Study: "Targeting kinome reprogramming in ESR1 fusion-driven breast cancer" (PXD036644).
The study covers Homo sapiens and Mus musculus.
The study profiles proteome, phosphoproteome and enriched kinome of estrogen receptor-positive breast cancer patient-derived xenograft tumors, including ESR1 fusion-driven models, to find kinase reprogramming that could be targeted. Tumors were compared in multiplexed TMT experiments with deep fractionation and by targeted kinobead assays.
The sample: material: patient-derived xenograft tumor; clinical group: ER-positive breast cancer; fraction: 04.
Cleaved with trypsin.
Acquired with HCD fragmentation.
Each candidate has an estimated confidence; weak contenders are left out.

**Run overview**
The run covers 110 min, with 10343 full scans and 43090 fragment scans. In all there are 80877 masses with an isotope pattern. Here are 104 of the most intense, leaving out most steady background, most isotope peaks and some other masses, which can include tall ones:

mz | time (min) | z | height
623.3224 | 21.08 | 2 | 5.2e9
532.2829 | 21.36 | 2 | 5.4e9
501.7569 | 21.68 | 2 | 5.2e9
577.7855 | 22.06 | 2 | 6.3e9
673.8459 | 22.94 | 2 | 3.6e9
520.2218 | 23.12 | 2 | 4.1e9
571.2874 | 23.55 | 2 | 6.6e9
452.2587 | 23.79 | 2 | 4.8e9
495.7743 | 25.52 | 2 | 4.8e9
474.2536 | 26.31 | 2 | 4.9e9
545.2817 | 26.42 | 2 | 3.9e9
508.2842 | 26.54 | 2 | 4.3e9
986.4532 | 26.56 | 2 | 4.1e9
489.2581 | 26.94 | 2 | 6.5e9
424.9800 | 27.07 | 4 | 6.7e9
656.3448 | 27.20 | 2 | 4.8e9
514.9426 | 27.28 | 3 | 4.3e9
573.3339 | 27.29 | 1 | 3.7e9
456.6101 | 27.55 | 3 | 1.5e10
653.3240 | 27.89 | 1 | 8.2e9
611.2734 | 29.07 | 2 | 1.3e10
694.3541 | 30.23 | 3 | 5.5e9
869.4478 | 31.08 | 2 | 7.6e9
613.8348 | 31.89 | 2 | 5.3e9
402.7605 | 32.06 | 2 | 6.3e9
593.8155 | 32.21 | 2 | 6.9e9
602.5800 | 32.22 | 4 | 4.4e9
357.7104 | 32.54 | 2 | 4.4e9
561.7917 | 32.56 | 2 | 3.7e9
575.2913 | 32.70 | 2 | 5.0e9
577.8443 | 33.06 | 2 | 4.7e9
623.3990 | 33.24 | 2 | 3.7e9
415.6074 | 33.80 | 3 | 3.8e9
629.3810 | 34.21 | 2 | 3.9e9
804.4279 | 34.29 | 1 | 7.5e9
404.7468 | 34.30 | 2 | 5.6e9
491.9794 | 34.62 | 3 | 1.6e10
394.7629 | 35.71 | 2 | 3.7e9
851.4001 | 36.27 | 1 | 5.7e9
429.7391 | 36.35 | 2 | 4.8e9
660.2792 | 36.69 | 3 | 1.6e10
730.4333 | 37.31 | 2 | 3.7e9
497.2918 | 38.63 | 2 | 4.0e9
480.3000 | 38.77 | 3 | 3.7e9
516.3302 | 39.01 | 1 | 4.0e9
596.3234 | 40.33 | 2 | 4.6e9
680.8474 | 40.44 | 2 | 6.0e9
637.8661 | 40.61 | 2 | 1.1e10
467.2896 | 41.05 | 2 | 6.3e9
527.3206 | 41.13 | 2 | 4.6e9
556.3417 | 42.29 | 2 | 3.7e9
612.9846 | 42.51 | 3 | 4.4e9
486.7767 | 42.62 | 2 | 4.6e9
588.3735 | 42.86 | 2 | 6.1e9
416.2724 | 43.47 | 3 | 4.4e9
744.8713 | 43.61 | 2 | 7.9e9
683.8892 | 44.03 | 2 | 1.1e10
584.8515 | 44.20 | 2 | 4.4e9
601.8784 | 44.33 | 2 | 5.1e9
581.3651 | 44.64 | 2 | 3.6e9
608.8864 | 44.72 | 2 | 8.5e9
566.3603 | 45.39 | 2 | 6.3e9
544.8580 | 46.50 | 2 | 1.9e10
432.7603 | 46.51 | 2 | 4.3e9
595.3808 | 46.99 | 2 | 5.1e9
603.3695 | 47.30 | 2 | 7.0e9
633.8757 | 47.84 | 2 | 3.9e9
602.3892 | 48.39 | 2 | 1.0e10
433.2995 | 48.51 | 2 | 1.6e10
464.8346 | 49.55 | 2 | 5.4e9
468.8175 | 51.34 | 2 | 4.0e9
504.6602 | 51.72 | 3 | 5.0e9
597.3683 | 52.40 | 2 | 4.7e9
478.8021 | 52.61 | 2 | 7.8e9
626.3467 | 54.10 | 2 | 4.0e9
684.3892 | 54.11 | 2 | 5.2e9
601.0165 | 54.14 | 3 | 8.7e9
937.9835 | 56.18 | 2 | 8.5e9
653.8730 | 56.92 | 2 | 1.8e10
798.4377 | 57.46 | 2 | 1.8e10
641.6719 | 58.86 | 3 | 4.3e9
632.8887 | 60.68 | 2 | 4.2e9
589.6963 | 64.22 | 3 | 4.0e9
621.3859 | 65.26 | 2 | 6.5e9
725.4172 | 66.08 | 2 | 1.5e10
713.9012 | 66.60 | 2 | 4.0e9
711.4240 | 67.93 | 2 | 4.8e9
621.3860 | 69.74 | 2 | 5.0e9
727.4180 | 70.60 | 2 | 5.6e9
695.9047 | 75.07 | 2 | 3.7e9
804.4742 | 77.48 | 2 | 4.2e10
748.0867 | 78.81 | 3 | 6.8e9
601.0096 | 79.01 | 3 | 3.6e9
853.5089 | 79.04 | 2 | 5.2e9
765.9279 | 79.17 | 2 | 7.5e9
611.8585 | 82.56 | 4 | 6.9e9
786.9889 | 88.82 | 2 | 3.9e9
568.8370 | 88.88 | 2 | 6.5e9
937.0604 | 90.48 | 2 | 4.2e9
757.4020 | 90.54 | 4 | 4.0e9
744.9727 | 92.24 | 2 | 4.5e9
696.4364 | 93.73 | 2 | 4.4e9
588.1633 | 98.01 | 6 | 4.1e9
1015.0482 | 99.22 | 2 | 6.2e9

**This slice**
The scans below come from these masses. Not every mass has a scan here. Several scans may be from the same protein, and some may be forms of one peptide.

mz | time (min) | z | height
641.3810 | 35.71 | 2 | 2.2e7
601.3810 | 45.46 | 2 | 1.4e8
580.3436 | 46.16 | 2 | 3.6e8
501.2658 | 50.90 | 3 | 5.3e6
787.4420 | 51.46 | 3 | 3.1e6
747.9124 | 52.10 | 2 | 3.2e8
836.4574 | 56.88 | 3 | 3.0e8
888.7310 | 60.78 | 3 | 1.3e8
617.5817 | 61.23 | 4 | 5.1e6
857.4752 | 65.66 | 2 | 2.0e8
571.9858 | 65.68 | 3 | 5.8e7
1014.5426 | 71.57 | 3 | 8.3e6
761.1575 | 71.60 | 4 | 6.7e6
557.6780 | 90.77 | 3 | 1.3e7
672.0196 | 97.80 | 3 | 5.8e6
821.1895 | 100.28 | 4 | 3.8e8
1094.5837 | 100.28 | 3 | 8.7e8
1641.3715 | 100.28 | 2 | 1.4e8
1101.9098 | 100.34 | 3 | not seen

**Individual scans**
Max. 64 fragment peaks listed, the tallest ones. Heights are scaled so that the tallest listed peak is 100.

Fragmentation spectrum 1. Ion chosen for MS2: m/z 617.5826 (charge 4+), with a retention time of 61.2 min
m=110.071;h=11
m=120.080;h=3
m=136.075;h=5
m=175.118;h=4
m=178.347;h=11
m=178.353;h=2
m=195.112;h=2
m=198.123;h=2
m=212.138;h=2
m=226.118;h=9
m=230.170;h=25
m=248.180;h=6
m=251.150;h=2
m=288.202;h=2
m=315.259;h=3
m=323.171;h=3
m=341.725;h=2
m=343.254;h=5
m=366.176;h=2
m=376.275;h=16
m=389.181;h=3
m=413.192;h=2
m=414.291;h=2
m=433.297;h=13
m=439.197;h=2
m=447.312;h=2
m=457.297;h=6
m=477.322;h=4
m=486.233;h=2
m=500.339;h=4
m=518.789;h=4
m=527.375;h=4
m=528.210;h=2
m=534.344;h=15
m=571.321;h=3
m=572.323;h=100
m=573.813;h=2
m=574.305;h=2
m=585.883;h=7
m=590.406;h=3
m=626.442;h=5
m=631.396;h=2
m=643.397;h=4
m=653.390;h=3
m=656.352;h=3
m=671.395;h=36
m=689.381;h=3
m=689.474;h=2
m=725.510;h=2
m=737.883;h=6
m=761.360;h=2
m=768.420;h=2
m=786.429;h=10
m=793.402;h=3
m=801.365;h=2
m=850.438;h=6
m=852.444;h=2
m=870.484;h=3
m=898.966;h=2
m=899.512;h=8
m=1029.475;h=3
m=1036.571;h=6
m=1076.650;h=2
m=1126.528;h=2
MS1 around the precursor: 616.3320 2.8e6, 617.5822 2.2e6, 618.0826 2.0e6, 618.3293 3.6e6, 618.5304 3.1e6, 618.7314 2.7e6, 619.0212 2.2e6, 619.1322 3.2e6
Identified fragments:
m/z 110.071: imm(H)
m/z 120.080: imm(F)
m/z 136.075: imm(Y)
m/z 195.112: PP internal
m/z 198.123: PQ-CO internal
m/z 226.118: PQ internal
m/z 230.170: cleaved tag
m/z 251.150: HL internal
m/z 315.259: a_1
m/z 323.171: PPQ internal
m/z 343.254: b_1
m/z 366.176: HLD internal
m/z 376.275: y_1
m/z 389.181: PQY internal
m/z 413.192: FQH internal
m/z 433.297: y_2
m/z 439.197: QYF internal
m/z 457.297: b_2
m/z 486.233: PPQY internal
m/z 518.789: y_7++
m/z 534.344: y_3
m/z 572.323: b_3
m/z 573.813: y_8-H2O++
m/z 574.305: y_8-NH3++
m/z 643.397: a_4
m/z 653.390: y_4-H2O
m/z 656.352: y_9++
m/z 671.395: b_4
m/z 737.883: y_10++
m/z 761.360: PPQYFQ internal
m/z 768.420: y_5-H2O
m/z 786.429: y_5
m/z 793.402: y_11-NH3++
m/z 801.365: PQYFQH internal
m/z 850.438: y_12++
m/z 898.966: b_13++
m/z 899.512: y_6
m/z 1036.571: y_7
Best match: [TMT6plex]-INDVPPQYFQHLDHTGK[TMT6plex]
Estimated confidence: confident

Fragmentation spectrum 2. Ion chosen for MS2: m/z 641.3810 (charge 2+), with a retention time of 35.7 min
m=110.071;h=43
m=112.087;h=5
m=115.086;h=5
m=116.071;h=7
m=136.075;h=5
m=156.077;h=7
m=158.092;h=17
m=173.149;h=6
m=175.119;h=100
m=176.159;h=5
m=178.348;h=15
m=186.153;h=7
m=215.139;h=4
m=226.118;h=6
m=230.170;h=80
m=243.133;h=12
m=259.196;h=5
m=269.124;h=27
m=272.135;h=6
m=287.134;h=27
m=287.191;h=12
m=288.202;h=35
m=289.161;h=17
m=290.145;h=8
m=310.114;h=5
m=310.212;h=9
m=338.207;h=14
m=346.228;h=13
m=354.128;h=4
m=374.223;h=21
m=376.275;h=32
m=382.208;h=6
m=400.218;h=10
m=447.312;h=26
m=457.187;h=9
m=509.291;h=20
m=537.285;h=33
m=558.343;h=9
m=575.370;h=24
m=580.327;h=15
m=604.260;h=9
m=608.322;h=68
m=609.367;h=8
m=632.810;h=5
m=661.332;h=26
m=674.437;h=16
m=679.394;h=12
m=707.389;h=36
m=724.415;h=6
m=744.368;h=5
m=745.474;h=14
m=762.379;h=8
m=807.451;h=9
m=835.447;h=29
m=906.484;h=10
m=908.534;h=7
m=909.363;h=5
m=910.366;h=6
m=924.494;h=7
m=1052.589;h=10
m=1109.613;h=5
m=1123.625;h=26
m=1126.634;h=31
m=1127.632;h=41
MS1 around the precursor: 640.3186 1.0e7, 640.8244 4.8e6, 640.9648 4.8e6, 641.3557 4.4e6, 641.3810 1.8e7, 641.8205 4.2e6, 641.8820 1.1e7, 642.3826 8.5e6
Identified fragments:
m/z 136.075: imm(Y)
m/z 230.170: cleaved tag
m/z 259.196: a_1
m/z 287.191: b_1
m/z 346.228: a_2
m/z 374.223: b_2
m/z 376.275: y_1
m/z 447.312: y_2
m/z 509.291: a_3
m/z 537.285: b_3
m/z 558.343: y_3-NH3
m/z 575.370: y_3
m/z 580.327: a_4
m/z 608.322: b_4
m/z 674.437: y_4
m/z 679.394: a_5
m/z 707.389: b_5
m/z 745.474: y_5
m/z 807.451: a_6
m/z 835.447: b_6
m/z 906.484: b_7
m/z 908.534: y_6
Best match: [TMT6plex]-GSYAVQAK[TMT6plex]
Estimated confidence: confident

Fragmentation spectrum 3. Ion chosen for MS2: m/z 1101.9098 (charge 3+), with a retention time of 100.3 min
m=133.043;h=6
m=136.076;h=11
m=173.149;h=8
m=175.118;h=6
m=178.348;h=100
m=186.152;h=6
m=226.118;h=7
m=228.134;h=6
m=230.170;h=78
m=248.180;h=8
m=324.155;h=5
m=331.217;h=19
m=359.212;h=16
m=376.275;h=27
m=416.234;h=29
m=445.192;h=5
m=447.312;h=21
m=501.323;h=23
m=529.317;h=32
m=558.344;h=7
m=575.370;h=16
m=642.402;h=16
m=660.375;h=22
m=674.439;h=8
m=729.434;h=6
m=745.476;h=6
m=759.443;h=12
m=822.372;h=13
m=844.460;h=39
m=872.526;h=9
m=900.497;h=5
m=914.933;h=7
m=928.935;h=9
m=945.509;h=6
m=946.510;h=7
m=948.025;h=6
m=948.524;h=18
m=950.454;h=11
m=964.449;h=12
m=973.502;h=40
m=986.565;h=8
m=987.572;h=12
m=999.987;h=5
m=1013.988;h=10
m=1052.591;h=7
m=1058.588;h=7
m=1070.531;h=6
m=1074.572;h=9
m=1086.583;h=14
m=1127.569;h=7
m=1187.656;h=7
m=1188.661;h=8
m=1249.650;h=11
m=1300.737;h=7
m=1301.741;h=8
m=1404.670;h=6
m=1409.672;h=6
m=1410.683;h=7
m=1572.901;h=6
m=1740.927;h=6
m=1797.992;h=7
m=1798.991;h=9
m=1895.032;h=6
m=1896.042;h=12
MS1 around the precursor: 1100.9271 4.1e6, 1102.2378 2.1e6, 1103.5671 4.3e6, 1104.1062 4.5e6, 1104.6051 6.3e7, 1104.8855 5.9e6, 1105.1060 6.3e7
Identified fragments: nothing assigned
Best match: unknown

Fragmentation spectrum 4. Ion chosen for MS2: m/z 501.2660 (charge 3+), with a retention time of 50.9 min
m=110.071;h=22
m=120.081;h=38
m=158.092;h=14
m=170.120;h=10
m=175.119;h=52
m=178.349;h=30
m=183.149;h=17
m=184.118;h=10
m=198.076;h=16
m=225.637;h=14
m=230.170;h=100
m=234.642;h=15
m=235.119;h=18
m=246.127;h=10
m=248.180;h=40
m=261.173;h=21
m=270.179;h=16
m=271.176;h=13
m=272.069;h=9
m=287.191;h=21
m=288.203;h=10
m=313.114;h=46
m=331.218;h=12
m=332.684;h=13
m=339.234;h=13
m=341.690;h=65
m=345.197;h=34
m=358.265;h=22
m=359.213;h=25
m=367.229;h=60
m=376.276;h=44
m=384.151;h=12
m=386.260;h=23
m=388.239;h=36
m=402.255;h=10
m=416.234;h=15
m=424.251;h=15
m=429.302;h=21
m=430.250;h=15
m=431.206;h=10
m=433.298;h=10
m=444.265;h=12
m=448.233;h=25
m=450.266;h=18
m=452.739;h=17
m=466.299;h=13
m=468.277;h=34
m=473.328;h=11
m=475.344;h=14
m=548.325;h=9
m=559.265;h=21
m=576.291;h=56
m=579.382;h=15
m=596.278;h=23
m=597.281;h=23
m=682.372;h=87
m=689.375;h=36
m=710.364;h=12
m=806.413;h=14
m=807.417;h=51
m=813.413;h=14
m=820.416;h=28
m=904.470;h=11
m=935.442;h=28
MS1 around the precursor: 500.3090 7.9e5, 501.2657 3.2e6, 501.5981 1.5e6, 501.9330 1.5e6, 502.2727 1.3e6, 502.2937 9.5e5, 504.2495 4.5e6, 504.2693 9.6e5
Identified fragments:
m/z 110.071: imm(H)
m/z 158.092: y_1-NH3
m/z 175.119: y_1
m/z 184.118: b_1++
m/z 225.637: b_2-H2O++
m/z 230.170: cleaved tag
m/z 234.642: b_2++
m/z 271.176: y_2-NH3
m/z 288.203: y_2
m/z 332.684: b_4-H2O++
m/z 339.234: a_1
m/z 341.690: b_4++
m/z 367.229: b_1
m/z 431.206: y_3-NH3
m/z 448.233: y_3
m/z 450.266: b_2-H2O
m/z 468.277: b_2
m/z 559.265: y_4-NH3
m/z 576.291: y_4
m/z 682.372: b_4
m/z 689.375: y_5
m/z 813.413: b_5
m/z 820.416: y_6
m/z 935.442: y_7
Best match: [TMT6plex]-HTVDMLQC[Carbamidomethyl]LR
Estimated confidence: confident

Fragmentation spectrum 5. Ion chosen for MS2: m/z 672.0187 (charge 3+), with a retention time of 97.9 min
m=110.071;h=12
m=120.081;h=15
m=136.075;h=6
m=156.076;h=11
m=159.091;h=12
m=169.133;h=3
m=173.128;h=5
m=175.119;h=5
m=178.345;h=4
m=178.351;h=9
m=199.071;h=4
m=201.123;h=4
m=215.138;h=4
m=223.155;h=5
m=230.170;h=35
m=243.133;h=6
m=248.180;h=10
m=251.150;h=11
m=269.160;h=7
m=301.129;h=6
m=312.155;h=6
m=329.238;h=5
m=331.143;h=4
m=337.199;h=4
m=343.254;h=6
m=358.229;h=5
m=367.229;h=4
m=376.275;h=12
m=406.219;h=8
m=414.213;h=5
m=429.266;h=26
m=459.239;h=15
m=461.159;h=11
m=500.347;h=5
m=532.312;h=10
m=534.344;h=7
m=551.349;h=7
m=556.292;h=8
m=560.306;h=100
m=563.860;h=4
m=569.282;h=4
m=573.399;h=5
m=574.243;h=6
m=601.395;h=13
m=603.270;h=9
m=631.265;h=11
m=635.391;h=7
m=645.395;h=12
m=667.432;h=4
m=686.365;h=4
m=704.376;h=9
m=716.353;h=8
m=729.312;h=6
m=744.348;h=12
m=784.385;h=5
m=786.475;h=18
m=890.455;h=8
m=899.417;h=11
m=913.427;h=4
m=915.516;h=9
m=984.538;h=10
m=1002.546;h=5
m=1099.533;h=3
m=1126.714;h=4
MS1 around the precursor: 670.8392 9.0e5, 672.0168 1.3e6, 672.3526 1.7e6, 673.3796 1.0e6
Identified fragments:
m/z 110.071: imm(H)
m/z 136.075: imm(Y)
m/z 156.076: y_1
m/z 173.128: SL-CO internal
m/z 201.123: SL internal
m/z 215.138: IE-CO internal
m/z 230.170: cleaved tag
m/z 243.133: IE internal
m/z 251.150: y_2-H2O
m/z 269.160: y_2
m/z 301.129: YH internal
m/z 331.143: GLC[Carbamidomethyl] internal
m/z 358.229: b_2
m/z 406.219: y_3
m/z 414.213: YHL internal
m/z 429.266: b_3
m/z 461.159: C[Carbamidomethyl]YH internal
m/z 532.312: a_4
m/z 560.306: b_4
m/z 569.282: y_4
m/z 574.243: LC[Carbamidomethyl]YH internal
m/z 729.312: y_5
m/z 784.385: y_13-H2O++
m/z 786.475: b_6
m/z 899.417: y_7
m/z 915.516: b_7
m/z 984.538: b_8-H2O
m/z 1002.546: b_8
m/z 1099.533: y_9
Best match: [TMT6plex]-GAAMIIESLGLC[Carbamidomethyl]YHLH
Estimated confidence: confident

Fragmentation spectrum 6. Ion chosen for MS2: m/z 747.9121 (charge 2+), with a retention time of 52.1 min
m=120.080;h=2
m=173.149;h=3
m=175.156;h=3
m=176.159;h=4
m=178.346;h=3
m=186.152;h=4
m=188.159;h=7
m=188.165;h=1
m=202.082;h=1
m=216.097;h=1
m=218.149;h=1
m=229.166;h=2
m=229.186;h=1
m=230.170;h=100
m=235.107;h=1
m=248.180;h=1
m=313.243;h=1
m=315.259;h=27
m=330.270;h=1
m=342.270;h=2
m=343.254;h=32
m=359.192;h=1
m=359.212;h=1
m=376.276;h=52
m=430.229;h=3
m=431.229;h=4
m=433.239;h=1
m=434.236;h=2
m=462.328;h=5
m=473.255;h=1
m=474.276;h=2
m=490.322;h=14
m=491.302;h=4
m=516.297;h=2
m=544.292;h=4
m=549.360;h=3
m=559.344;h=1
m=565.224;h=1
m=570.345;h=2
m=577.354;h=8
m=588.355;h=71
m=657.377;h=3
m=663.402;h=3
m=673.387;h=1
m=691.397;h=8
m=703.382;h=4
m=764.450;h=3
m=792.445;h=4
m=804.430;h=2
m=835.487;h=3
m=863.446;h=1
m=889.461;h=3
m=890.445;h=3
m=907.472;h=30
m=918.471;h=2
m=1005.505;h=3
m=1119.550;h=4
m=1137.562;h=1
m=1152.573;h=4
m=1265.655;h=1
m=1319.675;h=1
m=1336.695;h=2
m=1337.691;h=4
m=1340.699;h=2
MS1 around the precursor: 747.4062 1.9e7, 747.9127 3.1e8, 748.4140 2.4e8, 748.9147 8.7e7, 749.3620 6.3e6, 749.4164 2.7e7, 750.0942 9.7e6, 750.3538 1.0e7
Identified fragments:
m/z 120.080: imm(F)
m/z 202.082: SN internal
m/z 216.097: NT internal
m/z 230.170: cleaved tag
m/z 235.107: FS internal
m/z 315.259: a_1
m/z 343.254: b_1
m/z 376.276: y_1
m/z 462.328: a_2
m/z 474.276: y_2-NH3
m/z 490.322: b_2
m/z 491.302: y_2
m/z 549.360: a_3
m/z 559.344: b_3-H2O
m/z 570.345: y_3-H2O
m/z 577.354: b_3
m/z 588.355: y_3
m/z 663.402: a_4
m/z 673.387: b_4-H2O
m/z 691.397: b_4
m/z 703.382: y_4
m/z 764.450: a_5
m/z 792.445: b_5
m/z 804.430: y_5
m/z 889.461: b_6-H2O
m/z 890.445: b_6-NH3
m/z 907.472: b_6
m/z 918.471: y_6
m/z 1005.505: y_7
m/z 1119.550: b_8
m/z 1152.573: y_8
Best match: [TMT6plex]-IFSNTDPDK[TMT6plex]
Estimated confidence: confident

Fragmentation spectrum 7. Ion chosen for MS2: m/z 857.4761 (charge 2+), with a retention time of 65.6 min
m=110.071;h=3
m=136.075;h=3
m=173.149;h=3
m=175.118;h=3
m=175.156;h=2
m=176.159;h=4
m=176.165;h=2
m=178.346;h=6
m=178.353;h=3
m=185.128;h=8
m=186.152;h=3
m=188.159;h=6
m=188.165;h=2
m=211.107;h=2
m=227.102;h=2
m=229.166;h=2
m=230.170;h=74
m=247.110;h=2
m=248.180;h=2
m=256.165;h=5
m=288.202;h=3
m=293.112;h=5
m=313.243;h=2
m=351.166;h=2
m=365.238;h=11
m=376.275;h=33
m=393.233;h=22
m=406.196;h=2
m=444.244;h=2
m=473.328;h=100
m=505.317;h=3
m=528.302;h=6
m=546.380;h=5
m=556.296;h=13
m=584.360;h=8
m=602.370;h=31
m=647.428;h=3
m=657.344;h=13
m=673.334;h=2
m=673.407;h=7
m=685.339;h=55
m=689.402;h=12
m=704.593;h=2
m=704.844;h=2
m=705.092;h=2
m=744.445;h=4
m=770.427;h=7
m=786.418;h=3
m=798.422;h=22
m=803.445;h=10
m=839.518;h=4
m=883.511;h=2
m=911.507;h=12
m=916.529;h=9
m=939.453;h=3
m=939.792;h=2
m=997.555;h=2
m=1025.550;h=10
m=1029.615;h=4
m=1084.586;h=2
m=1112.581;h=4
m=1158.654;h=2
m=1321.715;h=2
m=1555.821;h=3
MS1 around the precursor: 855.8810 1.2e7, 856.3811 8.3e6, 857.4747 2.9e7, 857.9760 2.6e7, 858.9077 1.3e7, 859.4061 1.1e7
Identified fragments:
m/z 136.075: imm(Y)
m/z 227.102: PE internal
m/z 230.170: cleaved tag
m/z 293.112: YE internal
m/z 365.238: a_1
m/z 376.275: y_1
m/z 393.233: b_1
m/z 406.196: YEI internal
m/z 505.317: y_2
m/z 528.302: a_2
m/z 556.296: b_2
m/z 584.360: y_3-H2O
m/z 602.370: y_3
m/z 657.344: a_3
m/z 685.339: b_3
m/z 689.402: y_4
m/z 770.427: a_4
m/z 786.418: y_5-NH3
m/z 798.422: b_4
m/z 803.445: y_5
m/z 883.511: a_5
m/z 911.507: b_5
m/z 916.529: y_6
m/z 997.555: a_6
m/z 1025.550: b_6
m/z 1029.615: y_7
m/z 1084.586: a_7
m/z 1112.581: b_7
m/z 1158.654: y_8
m/z 1321.715: y_9
Best match: [TMT6plex]-YYEILNSPEK[TMT6plex]
Estimated confidence: confident

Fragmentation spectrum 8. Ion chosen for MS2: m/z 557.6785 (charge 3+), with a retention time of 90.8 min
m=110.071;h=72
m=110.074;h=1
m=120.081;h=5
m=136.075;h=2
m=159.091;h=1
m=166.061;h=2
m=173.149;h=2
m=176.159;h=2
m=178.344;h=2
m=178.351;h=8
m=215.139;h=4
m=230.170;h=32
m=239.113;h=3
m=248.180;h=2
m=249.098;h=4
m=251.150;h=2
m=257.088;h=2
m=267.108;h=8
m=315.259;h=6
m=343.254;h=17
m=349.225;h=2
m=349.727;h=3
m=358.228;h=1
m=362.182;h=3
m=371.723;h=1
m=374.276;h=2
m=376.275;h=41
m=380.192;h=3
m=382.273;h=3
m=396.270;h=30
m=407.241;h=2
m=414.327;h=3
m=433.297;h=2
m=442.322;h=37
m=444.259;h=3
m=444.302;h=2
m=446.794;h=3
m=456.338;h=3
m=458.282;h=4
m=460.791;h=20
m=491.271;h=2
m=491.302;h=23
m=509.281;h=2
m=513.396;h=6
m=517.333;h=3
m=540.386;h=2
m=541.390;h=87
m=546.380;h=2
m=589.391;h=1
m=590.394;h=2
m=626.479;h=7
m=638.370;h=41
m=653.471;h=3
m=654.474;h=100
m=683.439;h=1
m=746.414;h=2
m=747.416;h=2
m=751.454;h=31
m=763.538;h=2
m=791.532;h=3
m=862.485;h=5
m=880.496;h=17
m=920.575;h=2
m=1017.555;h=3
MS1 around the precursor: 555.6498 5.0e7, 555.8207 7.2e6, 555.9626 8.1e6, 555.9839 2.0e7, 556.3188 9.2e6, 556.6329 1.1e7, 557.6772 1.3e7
Identified fragments:
m/z 110.071: imm(H)
m/z 120.081: imm(F)
m/z 230.170: cleaved tag
m/z 239.113: HE-CO internal
m/z 249.098: HE-H2O internal
m/z 251.150: IH internal
m/z 267.108: HE internal
m/z 315.259: a_1
m/z 343.254: b_1
m/z 362.182: IHE-H2O internal
m/z 376.275: y_1
m/z 380.192: IHE internal
m/z 396.270: b_5++
m/z 414.327: a_2
m/z 442.322: b_2
m/z 460.791: b_6++
m/z 491.302: y_2
m/z 509.281: y_6++
m/z 513.396: a_3
m/z 517.333: b_7++
m/z 541.390: b_3
m/z 626.479: a_4
m/z 638.370: y_3
m/z 654.474: b_4
m/z 751.454: y_4
m/z 763.538: a_5
m/z 791.532: b_5
m/z 862.485: y_5-H2O
m/z 880.496: y_5
m/z 920.575: b_6
m/z 1017.555: y_6
Best match: [TMT6plex]-LVVIHELFDK[TMT6plex]
Estimated confidence: confident

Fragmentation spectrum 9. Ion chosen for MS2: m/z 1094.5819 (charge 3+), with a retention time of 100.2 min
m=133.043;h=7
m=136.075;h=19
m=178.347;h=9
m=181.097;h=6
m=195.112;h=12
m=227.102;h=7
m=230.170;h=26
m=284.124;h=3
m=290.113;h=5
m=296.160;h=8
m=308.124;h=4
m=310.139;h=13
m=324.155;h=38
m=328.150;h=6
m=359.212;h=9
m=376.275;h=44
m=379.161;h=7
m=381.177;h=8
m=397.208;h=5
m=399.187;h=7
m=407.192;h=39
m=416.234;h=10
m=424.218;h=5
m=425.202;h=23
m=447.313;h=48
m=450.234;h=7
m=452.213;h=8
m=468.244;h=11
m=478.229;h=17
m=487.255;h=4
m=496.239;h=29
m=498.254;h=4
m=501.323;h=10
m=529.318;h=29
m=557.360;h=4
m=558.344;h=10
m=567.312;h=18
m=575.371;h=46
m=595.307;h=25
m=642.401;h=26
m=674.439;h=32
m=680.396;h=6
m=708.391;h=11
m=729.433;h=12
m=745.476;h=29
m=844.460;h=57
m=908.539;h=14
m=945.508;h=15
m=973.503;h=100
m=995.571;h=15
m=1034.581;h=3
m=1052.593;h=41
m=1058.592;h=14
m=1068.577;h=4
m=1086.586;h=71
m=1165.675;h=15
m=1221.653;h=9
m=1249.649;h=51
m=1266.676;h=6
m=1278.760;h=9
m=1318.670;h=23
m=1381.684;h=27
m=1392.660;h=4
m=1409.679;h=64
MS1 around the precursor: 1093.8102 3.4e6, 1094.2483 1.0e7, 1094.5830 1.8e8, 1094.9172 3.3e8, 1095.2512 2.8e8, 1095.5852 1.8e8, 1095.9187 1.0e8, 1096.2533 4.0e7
Compared with scan 2, this peptide measures about 1999.98 Da heavier. Shared peaks include scan 2's y_1, y_2, y_3, y_4, y_5 and y_6.
Identified fragments:
m/z 133.043: imm(C(cam))
m/z 136.075: imm(Y)
m/z 195.112: PP internal
m/z 227.102: PE internal
m/z 230.170: cleaved tag
m/z 290.113: GSY-H2O internal
m/z 308.124: GSY internal
m/z 310.139: PET-H2O internal
m/z 324.155: PPE internal
m/z 328.150: PET internal
m/z 359.212: b_1
m/z 376.275: y_1
m/z 379.161: GSYA internal
m/z 399.187: PETA internal
m/z 416.234: b_2
m/z 425.202: PPET internal
m/z 447.313: y_2
m/z 496.239: PPETA internal
m/z 498.254: PETAV internal
m/z 501.323: a_3
m/z 529.318: b_3
m/z 557.360: y_3-H2O
m/z 558.344: y_3-NH3
m/z 575.371: y_3
m/z 595.307: PPETAV internal
m/z 642.401: b_4
m/z 674.439: y_4
m/z 729.433: b_5
m/z 745.476: y_5
m/z 844.460: b_6
m/z 908.539: y_6
m/z 945.508: a_7
m/z 973.503: b_7
m/z 995.571: y_7
m/z 1034.581: y_8-H2O
m/z 1052.593: y_8
m/z 1058.592: a_8
m/z 1068.577: b_8-H2O
m/z 1086.586: b_8
m/z 1165.675: y_9
m/z 1221.653: a_9
m/z 1249.649: b_9
m/z 1278.760: y_10
m/z 1381.684: a_10
m/z 1409.679: b_10
Best match: [TMT6plex]-EGILSDEIYC[Carbamidomethyl]PPETAVLLGSYAVQAK[TMT6plex]
Estimated confidence: confident

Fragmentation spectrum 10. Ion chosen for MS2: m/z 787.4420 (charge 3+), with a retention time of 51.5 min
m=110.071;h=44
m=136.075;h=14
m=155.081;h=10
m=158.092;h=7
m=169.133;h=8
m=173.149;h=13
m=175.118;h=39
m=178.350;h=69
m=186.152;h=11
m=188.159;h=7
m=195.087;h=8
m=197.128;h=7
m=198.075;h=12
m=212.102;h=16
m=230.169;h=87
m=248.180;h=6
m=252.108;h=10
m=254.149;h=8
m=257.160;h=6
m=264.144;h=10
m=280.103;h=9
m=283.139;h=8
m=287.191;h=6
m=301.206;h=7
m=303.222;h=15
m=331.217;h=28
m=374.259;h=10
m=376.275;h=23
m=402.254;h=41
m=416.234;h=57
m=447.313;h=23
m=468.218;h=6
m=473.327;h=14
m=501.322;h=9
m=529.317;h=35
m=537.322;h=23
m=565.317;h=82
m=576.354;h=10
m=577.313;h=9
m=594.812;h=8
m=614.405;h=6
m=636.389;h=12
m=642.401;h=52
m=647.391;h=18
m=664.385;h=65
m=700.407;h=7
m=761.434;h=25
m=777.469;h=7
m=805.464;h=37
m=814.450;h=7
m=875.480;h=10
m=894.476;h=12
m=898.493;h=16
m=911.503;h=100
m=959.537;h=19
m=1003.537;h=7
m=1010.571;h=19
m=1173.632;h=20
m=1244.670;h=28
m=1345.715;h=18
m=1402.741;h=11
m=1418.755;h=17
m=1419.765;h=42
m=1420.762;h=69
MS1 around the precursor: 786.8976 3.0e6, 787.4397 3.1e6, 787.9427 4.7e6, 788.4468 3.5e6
Identified fragments:
m/z 110.071: imm(H)
m/z 136.075: imm(Y)
m/z 230.169: cleaved tag
m/z 252.108: GHG internal
m/z 254.149: GPV internal
m/z 301.206: b_1
m/z 376.275: y_1
m/z 416.234: b_2
m/z 447.313: y_2
m/z 501.322: a_3
m/z 529.317: b_3
m/z 576.354: y_3
m/z 577.313: b_9++
m/z 614.405: a_4
m/z 642.401: b_4
m/z 647.391: y_4
m/z 761.434: y_5
m/z 777.469: a_5
m/z 805.464: b_5
m/z 898.493: y_6
m/z 959.537: b_7
Best match: [TMT6plex]-ADIIYPGHGPVIHNAEAK[TMT6plex]
Estimated confidence: confident

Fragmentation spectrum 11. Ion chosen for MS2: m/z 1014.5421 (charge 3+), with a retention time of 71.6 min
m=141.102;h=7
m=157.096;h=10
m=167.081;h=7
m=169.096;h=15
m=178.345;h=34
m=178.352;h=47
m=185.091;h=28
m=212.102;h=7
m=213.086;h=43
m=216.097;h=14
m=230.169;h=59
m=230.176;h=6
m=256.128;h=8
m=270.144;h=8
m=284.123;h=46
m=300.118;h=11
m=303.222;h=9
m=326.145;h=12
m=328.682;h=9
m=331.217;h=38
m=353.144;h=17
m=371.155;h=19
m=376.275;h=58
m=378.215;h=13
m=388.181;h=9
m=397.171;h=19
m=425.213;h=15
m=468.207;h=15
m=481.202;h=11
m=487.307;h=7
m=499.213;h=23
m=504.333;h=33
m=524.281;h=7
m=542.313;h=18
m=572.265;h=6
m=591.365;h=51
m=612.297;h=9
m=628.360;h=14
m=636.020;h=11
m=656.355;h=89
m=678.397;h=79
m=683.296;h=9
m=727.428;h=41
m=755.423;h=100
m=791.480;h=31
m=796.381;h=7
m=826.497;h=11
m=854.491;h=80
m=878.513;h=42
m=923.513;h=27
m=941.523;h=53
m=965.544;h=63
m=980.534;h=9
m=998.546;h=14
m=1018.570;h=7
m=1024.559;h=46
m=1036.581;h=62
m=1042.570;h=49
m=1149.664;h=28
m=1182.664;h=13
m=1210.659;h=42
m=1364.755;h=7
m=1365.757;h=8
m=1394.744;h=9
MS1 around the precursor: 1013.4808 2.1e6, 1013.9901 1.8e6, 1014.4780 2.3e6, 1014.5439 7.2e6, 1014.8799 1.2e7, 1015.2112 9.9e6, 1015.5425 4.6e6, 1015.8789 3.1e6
Identified fragments:
m/z 141.102: PA-CO internal
m/z 157.096: PS-CO internal
m/z 167.081: PS-H2O internal
m/z 169.096: PA internal
m/z 185.091: PS internal
m/z 212.102: PN internal
m/z 213.086: PD internal
m/z 216.097: SQ internal
m/z 230.169: cleaved tag
m/z 256.128: APS internal
m/z 270.144: TPA internal
m/z 284.123: PDA internal
m/z 300.118: SPD internal
m/z 303.222: a_1
m/z 326.145: PNN internal
m/z 331.217: b_1
m/z 371.155: SPDA internal
m/z 376.275: y_1
m/z 397.171: PSPD internal
m/z 425.213: PNNV internal
m/z 468.207: PSPDA internal
m/z 487.307: y_2-NH3
m/z 499.213: PDASQ internal
m/z 504.333: y_2
m/z 524.281: PNNVV internal
m/z 542.313: b_3
m/z 591.365: y_3
m/z 612.297: PDASQL internal
m/z 628.360: a_4
m/z 656.355: b_4
m/z 678.397: y_4
m/z 727.428: a_5
m/z 755.423: b_5
m/z 791.480: y_5
m/z 826.497: a_6
m/z 854.491: b_6
m/z 878.513: y_6
m/z 923.513: b_7-H2O
m/z 941.523: b_7
m/z 965.544: y_7
m/z 1018.570: y_8-H2O
m/z 1024.559: b_8-H2O
m/z 1036.581: y_8
m/z 1042.570: b_8
m/z 1149.664: y_9
m/z 1182.664: a_10
m/z 1210.659: b_10
m/z 1364.755: y_11
m/z 1365.757: y_11 M+1
m/z 1394.744: b_12
Best match: [TMT6plex]-TPNNVVSTPAPSPDASQLASSLSSQK[TMT6plex]
Estimated confidence: confident

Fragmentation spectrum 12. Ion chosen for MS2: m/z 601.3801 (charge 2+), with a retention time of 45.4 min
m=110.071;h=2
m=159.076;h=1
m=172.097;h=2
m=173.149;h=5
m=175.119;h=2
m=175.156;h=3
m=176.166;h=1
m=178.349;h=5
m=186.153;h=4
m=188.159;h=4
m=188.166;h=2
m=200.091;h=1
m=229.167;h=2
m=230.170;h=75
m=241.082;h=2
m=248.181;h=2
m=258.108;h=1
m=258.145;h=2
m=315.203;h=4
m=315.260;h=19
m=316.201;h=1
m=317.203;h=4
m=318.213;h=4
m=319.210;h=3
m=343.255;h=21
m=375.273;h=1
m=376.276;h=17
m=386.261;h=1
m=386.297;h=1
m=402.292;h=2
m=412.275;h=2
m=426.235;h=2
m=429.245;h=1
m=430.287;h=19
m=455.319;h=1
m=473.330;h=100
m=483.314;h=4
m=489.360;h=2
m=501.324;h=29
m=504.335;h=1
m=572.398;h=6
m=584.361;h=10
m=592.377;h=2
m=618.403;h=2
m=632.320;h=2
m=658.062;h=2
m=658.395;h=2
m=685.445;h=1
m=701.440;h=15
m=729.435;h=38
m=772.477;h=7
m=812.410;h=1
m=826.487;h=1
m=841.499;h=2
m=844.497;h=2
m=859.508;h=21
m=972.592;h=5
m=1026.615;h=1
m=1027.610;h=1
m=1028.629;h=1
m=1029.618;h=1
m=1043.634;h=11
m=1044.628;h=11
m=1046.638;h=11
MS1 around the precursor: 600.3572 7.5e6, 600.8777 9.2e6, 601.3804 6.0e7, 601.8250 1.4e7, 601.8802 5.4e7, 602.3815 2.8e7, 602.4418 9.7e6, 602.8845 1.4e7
Identified fragments:
m/z 159.076: SA internal
m/z 230.170: cleaved tag
m/z 258.145: SAV internal
m/z 315.260: a_1
m/z 343.255: b_1
m/z 376.276: y_1
m/z 402.292: a_2
m/z 412.275: b_2-H2O
m/z 430.287: b_2
m/z 455.319: y_2-H2O
m/z 473.330: y_2
m/z 483.314: b_3-H2O
m/z 501.324: b_3
m/z 584.361: y_3-H2O
m/z 592.377: parent-H2O++
m/z 701.440: y_4
m/z 729.435: b_5
m/z 772.477: y_5
m/z 826.487: b_6
m/z 841.499: y_6-H2O
m/z 859.508: y_6
Best match: [TMT6plex]-ISAVEPK[TMT6plex]
Estimated confidence: fairly confident

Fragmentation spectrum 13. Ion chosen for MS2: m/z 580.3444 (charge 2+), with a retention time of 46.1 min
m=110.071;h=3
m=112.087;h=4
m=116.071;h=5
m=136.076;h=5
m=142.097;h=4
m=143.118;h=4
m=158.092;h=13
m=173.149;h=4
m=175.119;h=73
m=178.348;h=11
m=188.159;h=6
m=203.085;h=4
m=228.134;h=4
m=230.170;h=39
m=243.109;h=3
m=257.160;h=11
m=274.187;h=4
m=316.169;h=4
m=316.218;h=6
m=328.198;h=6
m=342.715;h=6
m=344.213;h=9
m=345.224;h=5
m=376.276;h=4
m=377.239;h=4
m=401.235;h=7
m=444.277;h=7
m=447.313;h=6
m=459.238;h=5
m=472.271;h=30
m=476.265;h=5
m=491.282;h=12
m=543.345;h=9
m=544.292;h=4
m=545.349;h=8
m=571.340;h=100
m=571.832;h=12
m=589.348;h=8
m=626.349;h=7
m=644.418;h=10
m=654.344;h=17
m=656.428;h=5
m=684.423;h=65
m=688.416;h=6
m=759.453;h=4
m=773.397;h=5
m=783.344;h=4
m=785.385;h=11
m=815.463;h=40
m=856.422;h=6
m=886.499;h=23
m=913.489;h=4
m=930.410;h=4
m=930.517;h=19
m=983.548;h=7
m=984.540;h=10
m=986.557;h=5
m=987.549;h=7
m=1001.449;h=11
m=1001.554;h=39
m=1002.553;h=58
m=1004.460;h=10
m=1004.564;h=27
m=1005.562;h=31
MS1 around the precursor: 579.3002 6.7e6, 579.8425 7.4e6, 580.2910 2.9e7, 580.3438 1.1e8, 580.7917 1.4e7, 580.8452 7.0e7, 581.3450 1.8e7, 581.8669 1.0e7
Identified fragments:
m/z 112.087: imm(R-NH3)
m/z 158.092: y_1-NH3
m/z 175.119: y_1
m/z 203.085: MA internal
m/z 228.134: GAV internal
m/z 230.170: cleaved tag
m/z 257.160: y_2-NH3
m/z 274.187: y_2
m/z 316.169: IMA internal
m/z 316.218: a_1
m/z 328.198: y_3-NH3
m/z 344.213: b_1
m/z 345.224: y_3
m/z 401.235: b_2
m/z 444.277: a_3
m/z 459.238: y_4-NH3
m/z 472.271: b_3
m/z 476.265: y_4
m/z 543.345: a_4
m/z 571.340: b_4
m/z 571.832: parent-NH3++
m/z 589.348: y_5
m/z 656.428: a_5
m/z 684.423: b_5
m/z 688.416: y_6
m/z 759.453: y_7
m/z 815.463: b_6
m/z 886.499: b_7
Best match: [TMT6plex]-NGAVIMAVR
Estimated confidence: confident

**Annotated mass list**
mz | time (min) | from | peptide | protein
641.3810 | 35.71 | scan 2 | [TMT6plex]-GSYAVQAK[TMT6plex] | EZR
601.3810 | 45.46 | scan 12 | [TMT6plex]-ISAVEPK[TMT6plex] | LMO7
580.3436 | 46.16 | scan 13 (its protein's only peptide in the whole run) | [TMT6plex]-NGAVIMAVR | PRXL2A (rests on one peptide)
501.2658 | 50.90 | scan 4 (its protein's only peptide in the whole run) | [TMT6plex]-HTVDMLQC[Carbamidomethyl]LR | FAAP100 (rests on one peptide)
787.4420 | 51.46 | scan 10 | [TMT6plex]-ADIIYPGHGPVIHNAEAK[TMT6plex] | LACTB2
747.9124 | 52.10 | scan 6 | [TMT6plex]-IFSNTDPDK[TMT6plex] | LACTB2
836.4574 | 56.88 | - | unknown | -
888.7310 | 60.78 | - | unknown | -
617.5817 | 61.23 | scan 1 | [TMT6plex]-INDVPPQYFQHLDHTGK[TMT6plex] | SEC24C
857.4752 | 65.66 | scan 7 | [TMT6plex]-YYEILNSPEK[TMT6plex] | YWHAZ (or a close relative)
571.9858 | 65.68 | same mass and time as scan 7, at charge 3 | [TMT6plex]-YYEILNSPEK[TMT6plex] | YWHAZ (or a close relative)
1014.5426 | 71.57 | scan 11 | [TMT6plex]-TPNNVVSTPAPSPDASQLASSLSSQK[TMT6plex] | LMO7
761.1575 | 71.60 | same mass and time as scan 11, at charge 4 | [TMT6plex]-TPNNVVSTPAPSPDASQLASSLSSQK[TMT6plex] | LMO7
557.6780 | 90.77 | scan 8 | [TMT6plex]-LVVIHELFDK[TMT6plex] | HIRA
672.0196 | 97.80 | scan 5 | [TMT6plex]-GAAMIIESLGLC[Carbamidomethyl]YHLH | LMO7
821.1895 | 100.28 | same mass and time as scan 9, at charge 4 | [TMT6plex]-EGILSDEIYC[Carbamidomethyl]PPETAVLLGSYAVQAK[TMT6plex] | EZR
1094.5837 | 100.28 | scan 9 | [TMT6plex]-EGILSDEIYC[Carbamidomethyl]PPETAVLLGSYAVQAK[TMT6plex] | EZR
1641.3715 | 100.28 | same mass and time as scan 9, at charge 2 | [TMT6plex]-EGILSDEIYC[Carbamidomethyl]PPETAVLLGSYAVQAK[TMT6plex] | EZR
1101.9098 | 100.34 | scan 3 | unknown | -

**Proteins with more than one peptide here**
- Scans 2 and 9: 2 peptides of Ezrin (EZR, P15311, Homo sapiens). These scans cover residues 108-133 of its 586 residues.
- Scans 5, 11 and 12: 3 peptides of LIM domain only protein 7 (LMO7, Q8WWI1, Homo sapiens). These scans cover residues 299-305, 949-974 and 1624-1639 of its 1683 residues.
- Scans 6 and 10: 2 peptides of Endoribonuclease LACTB2 (LACTB2, Q53H82, Homo sapiens). These scans cover residues 192-209 and 274-282 of its 288 residues.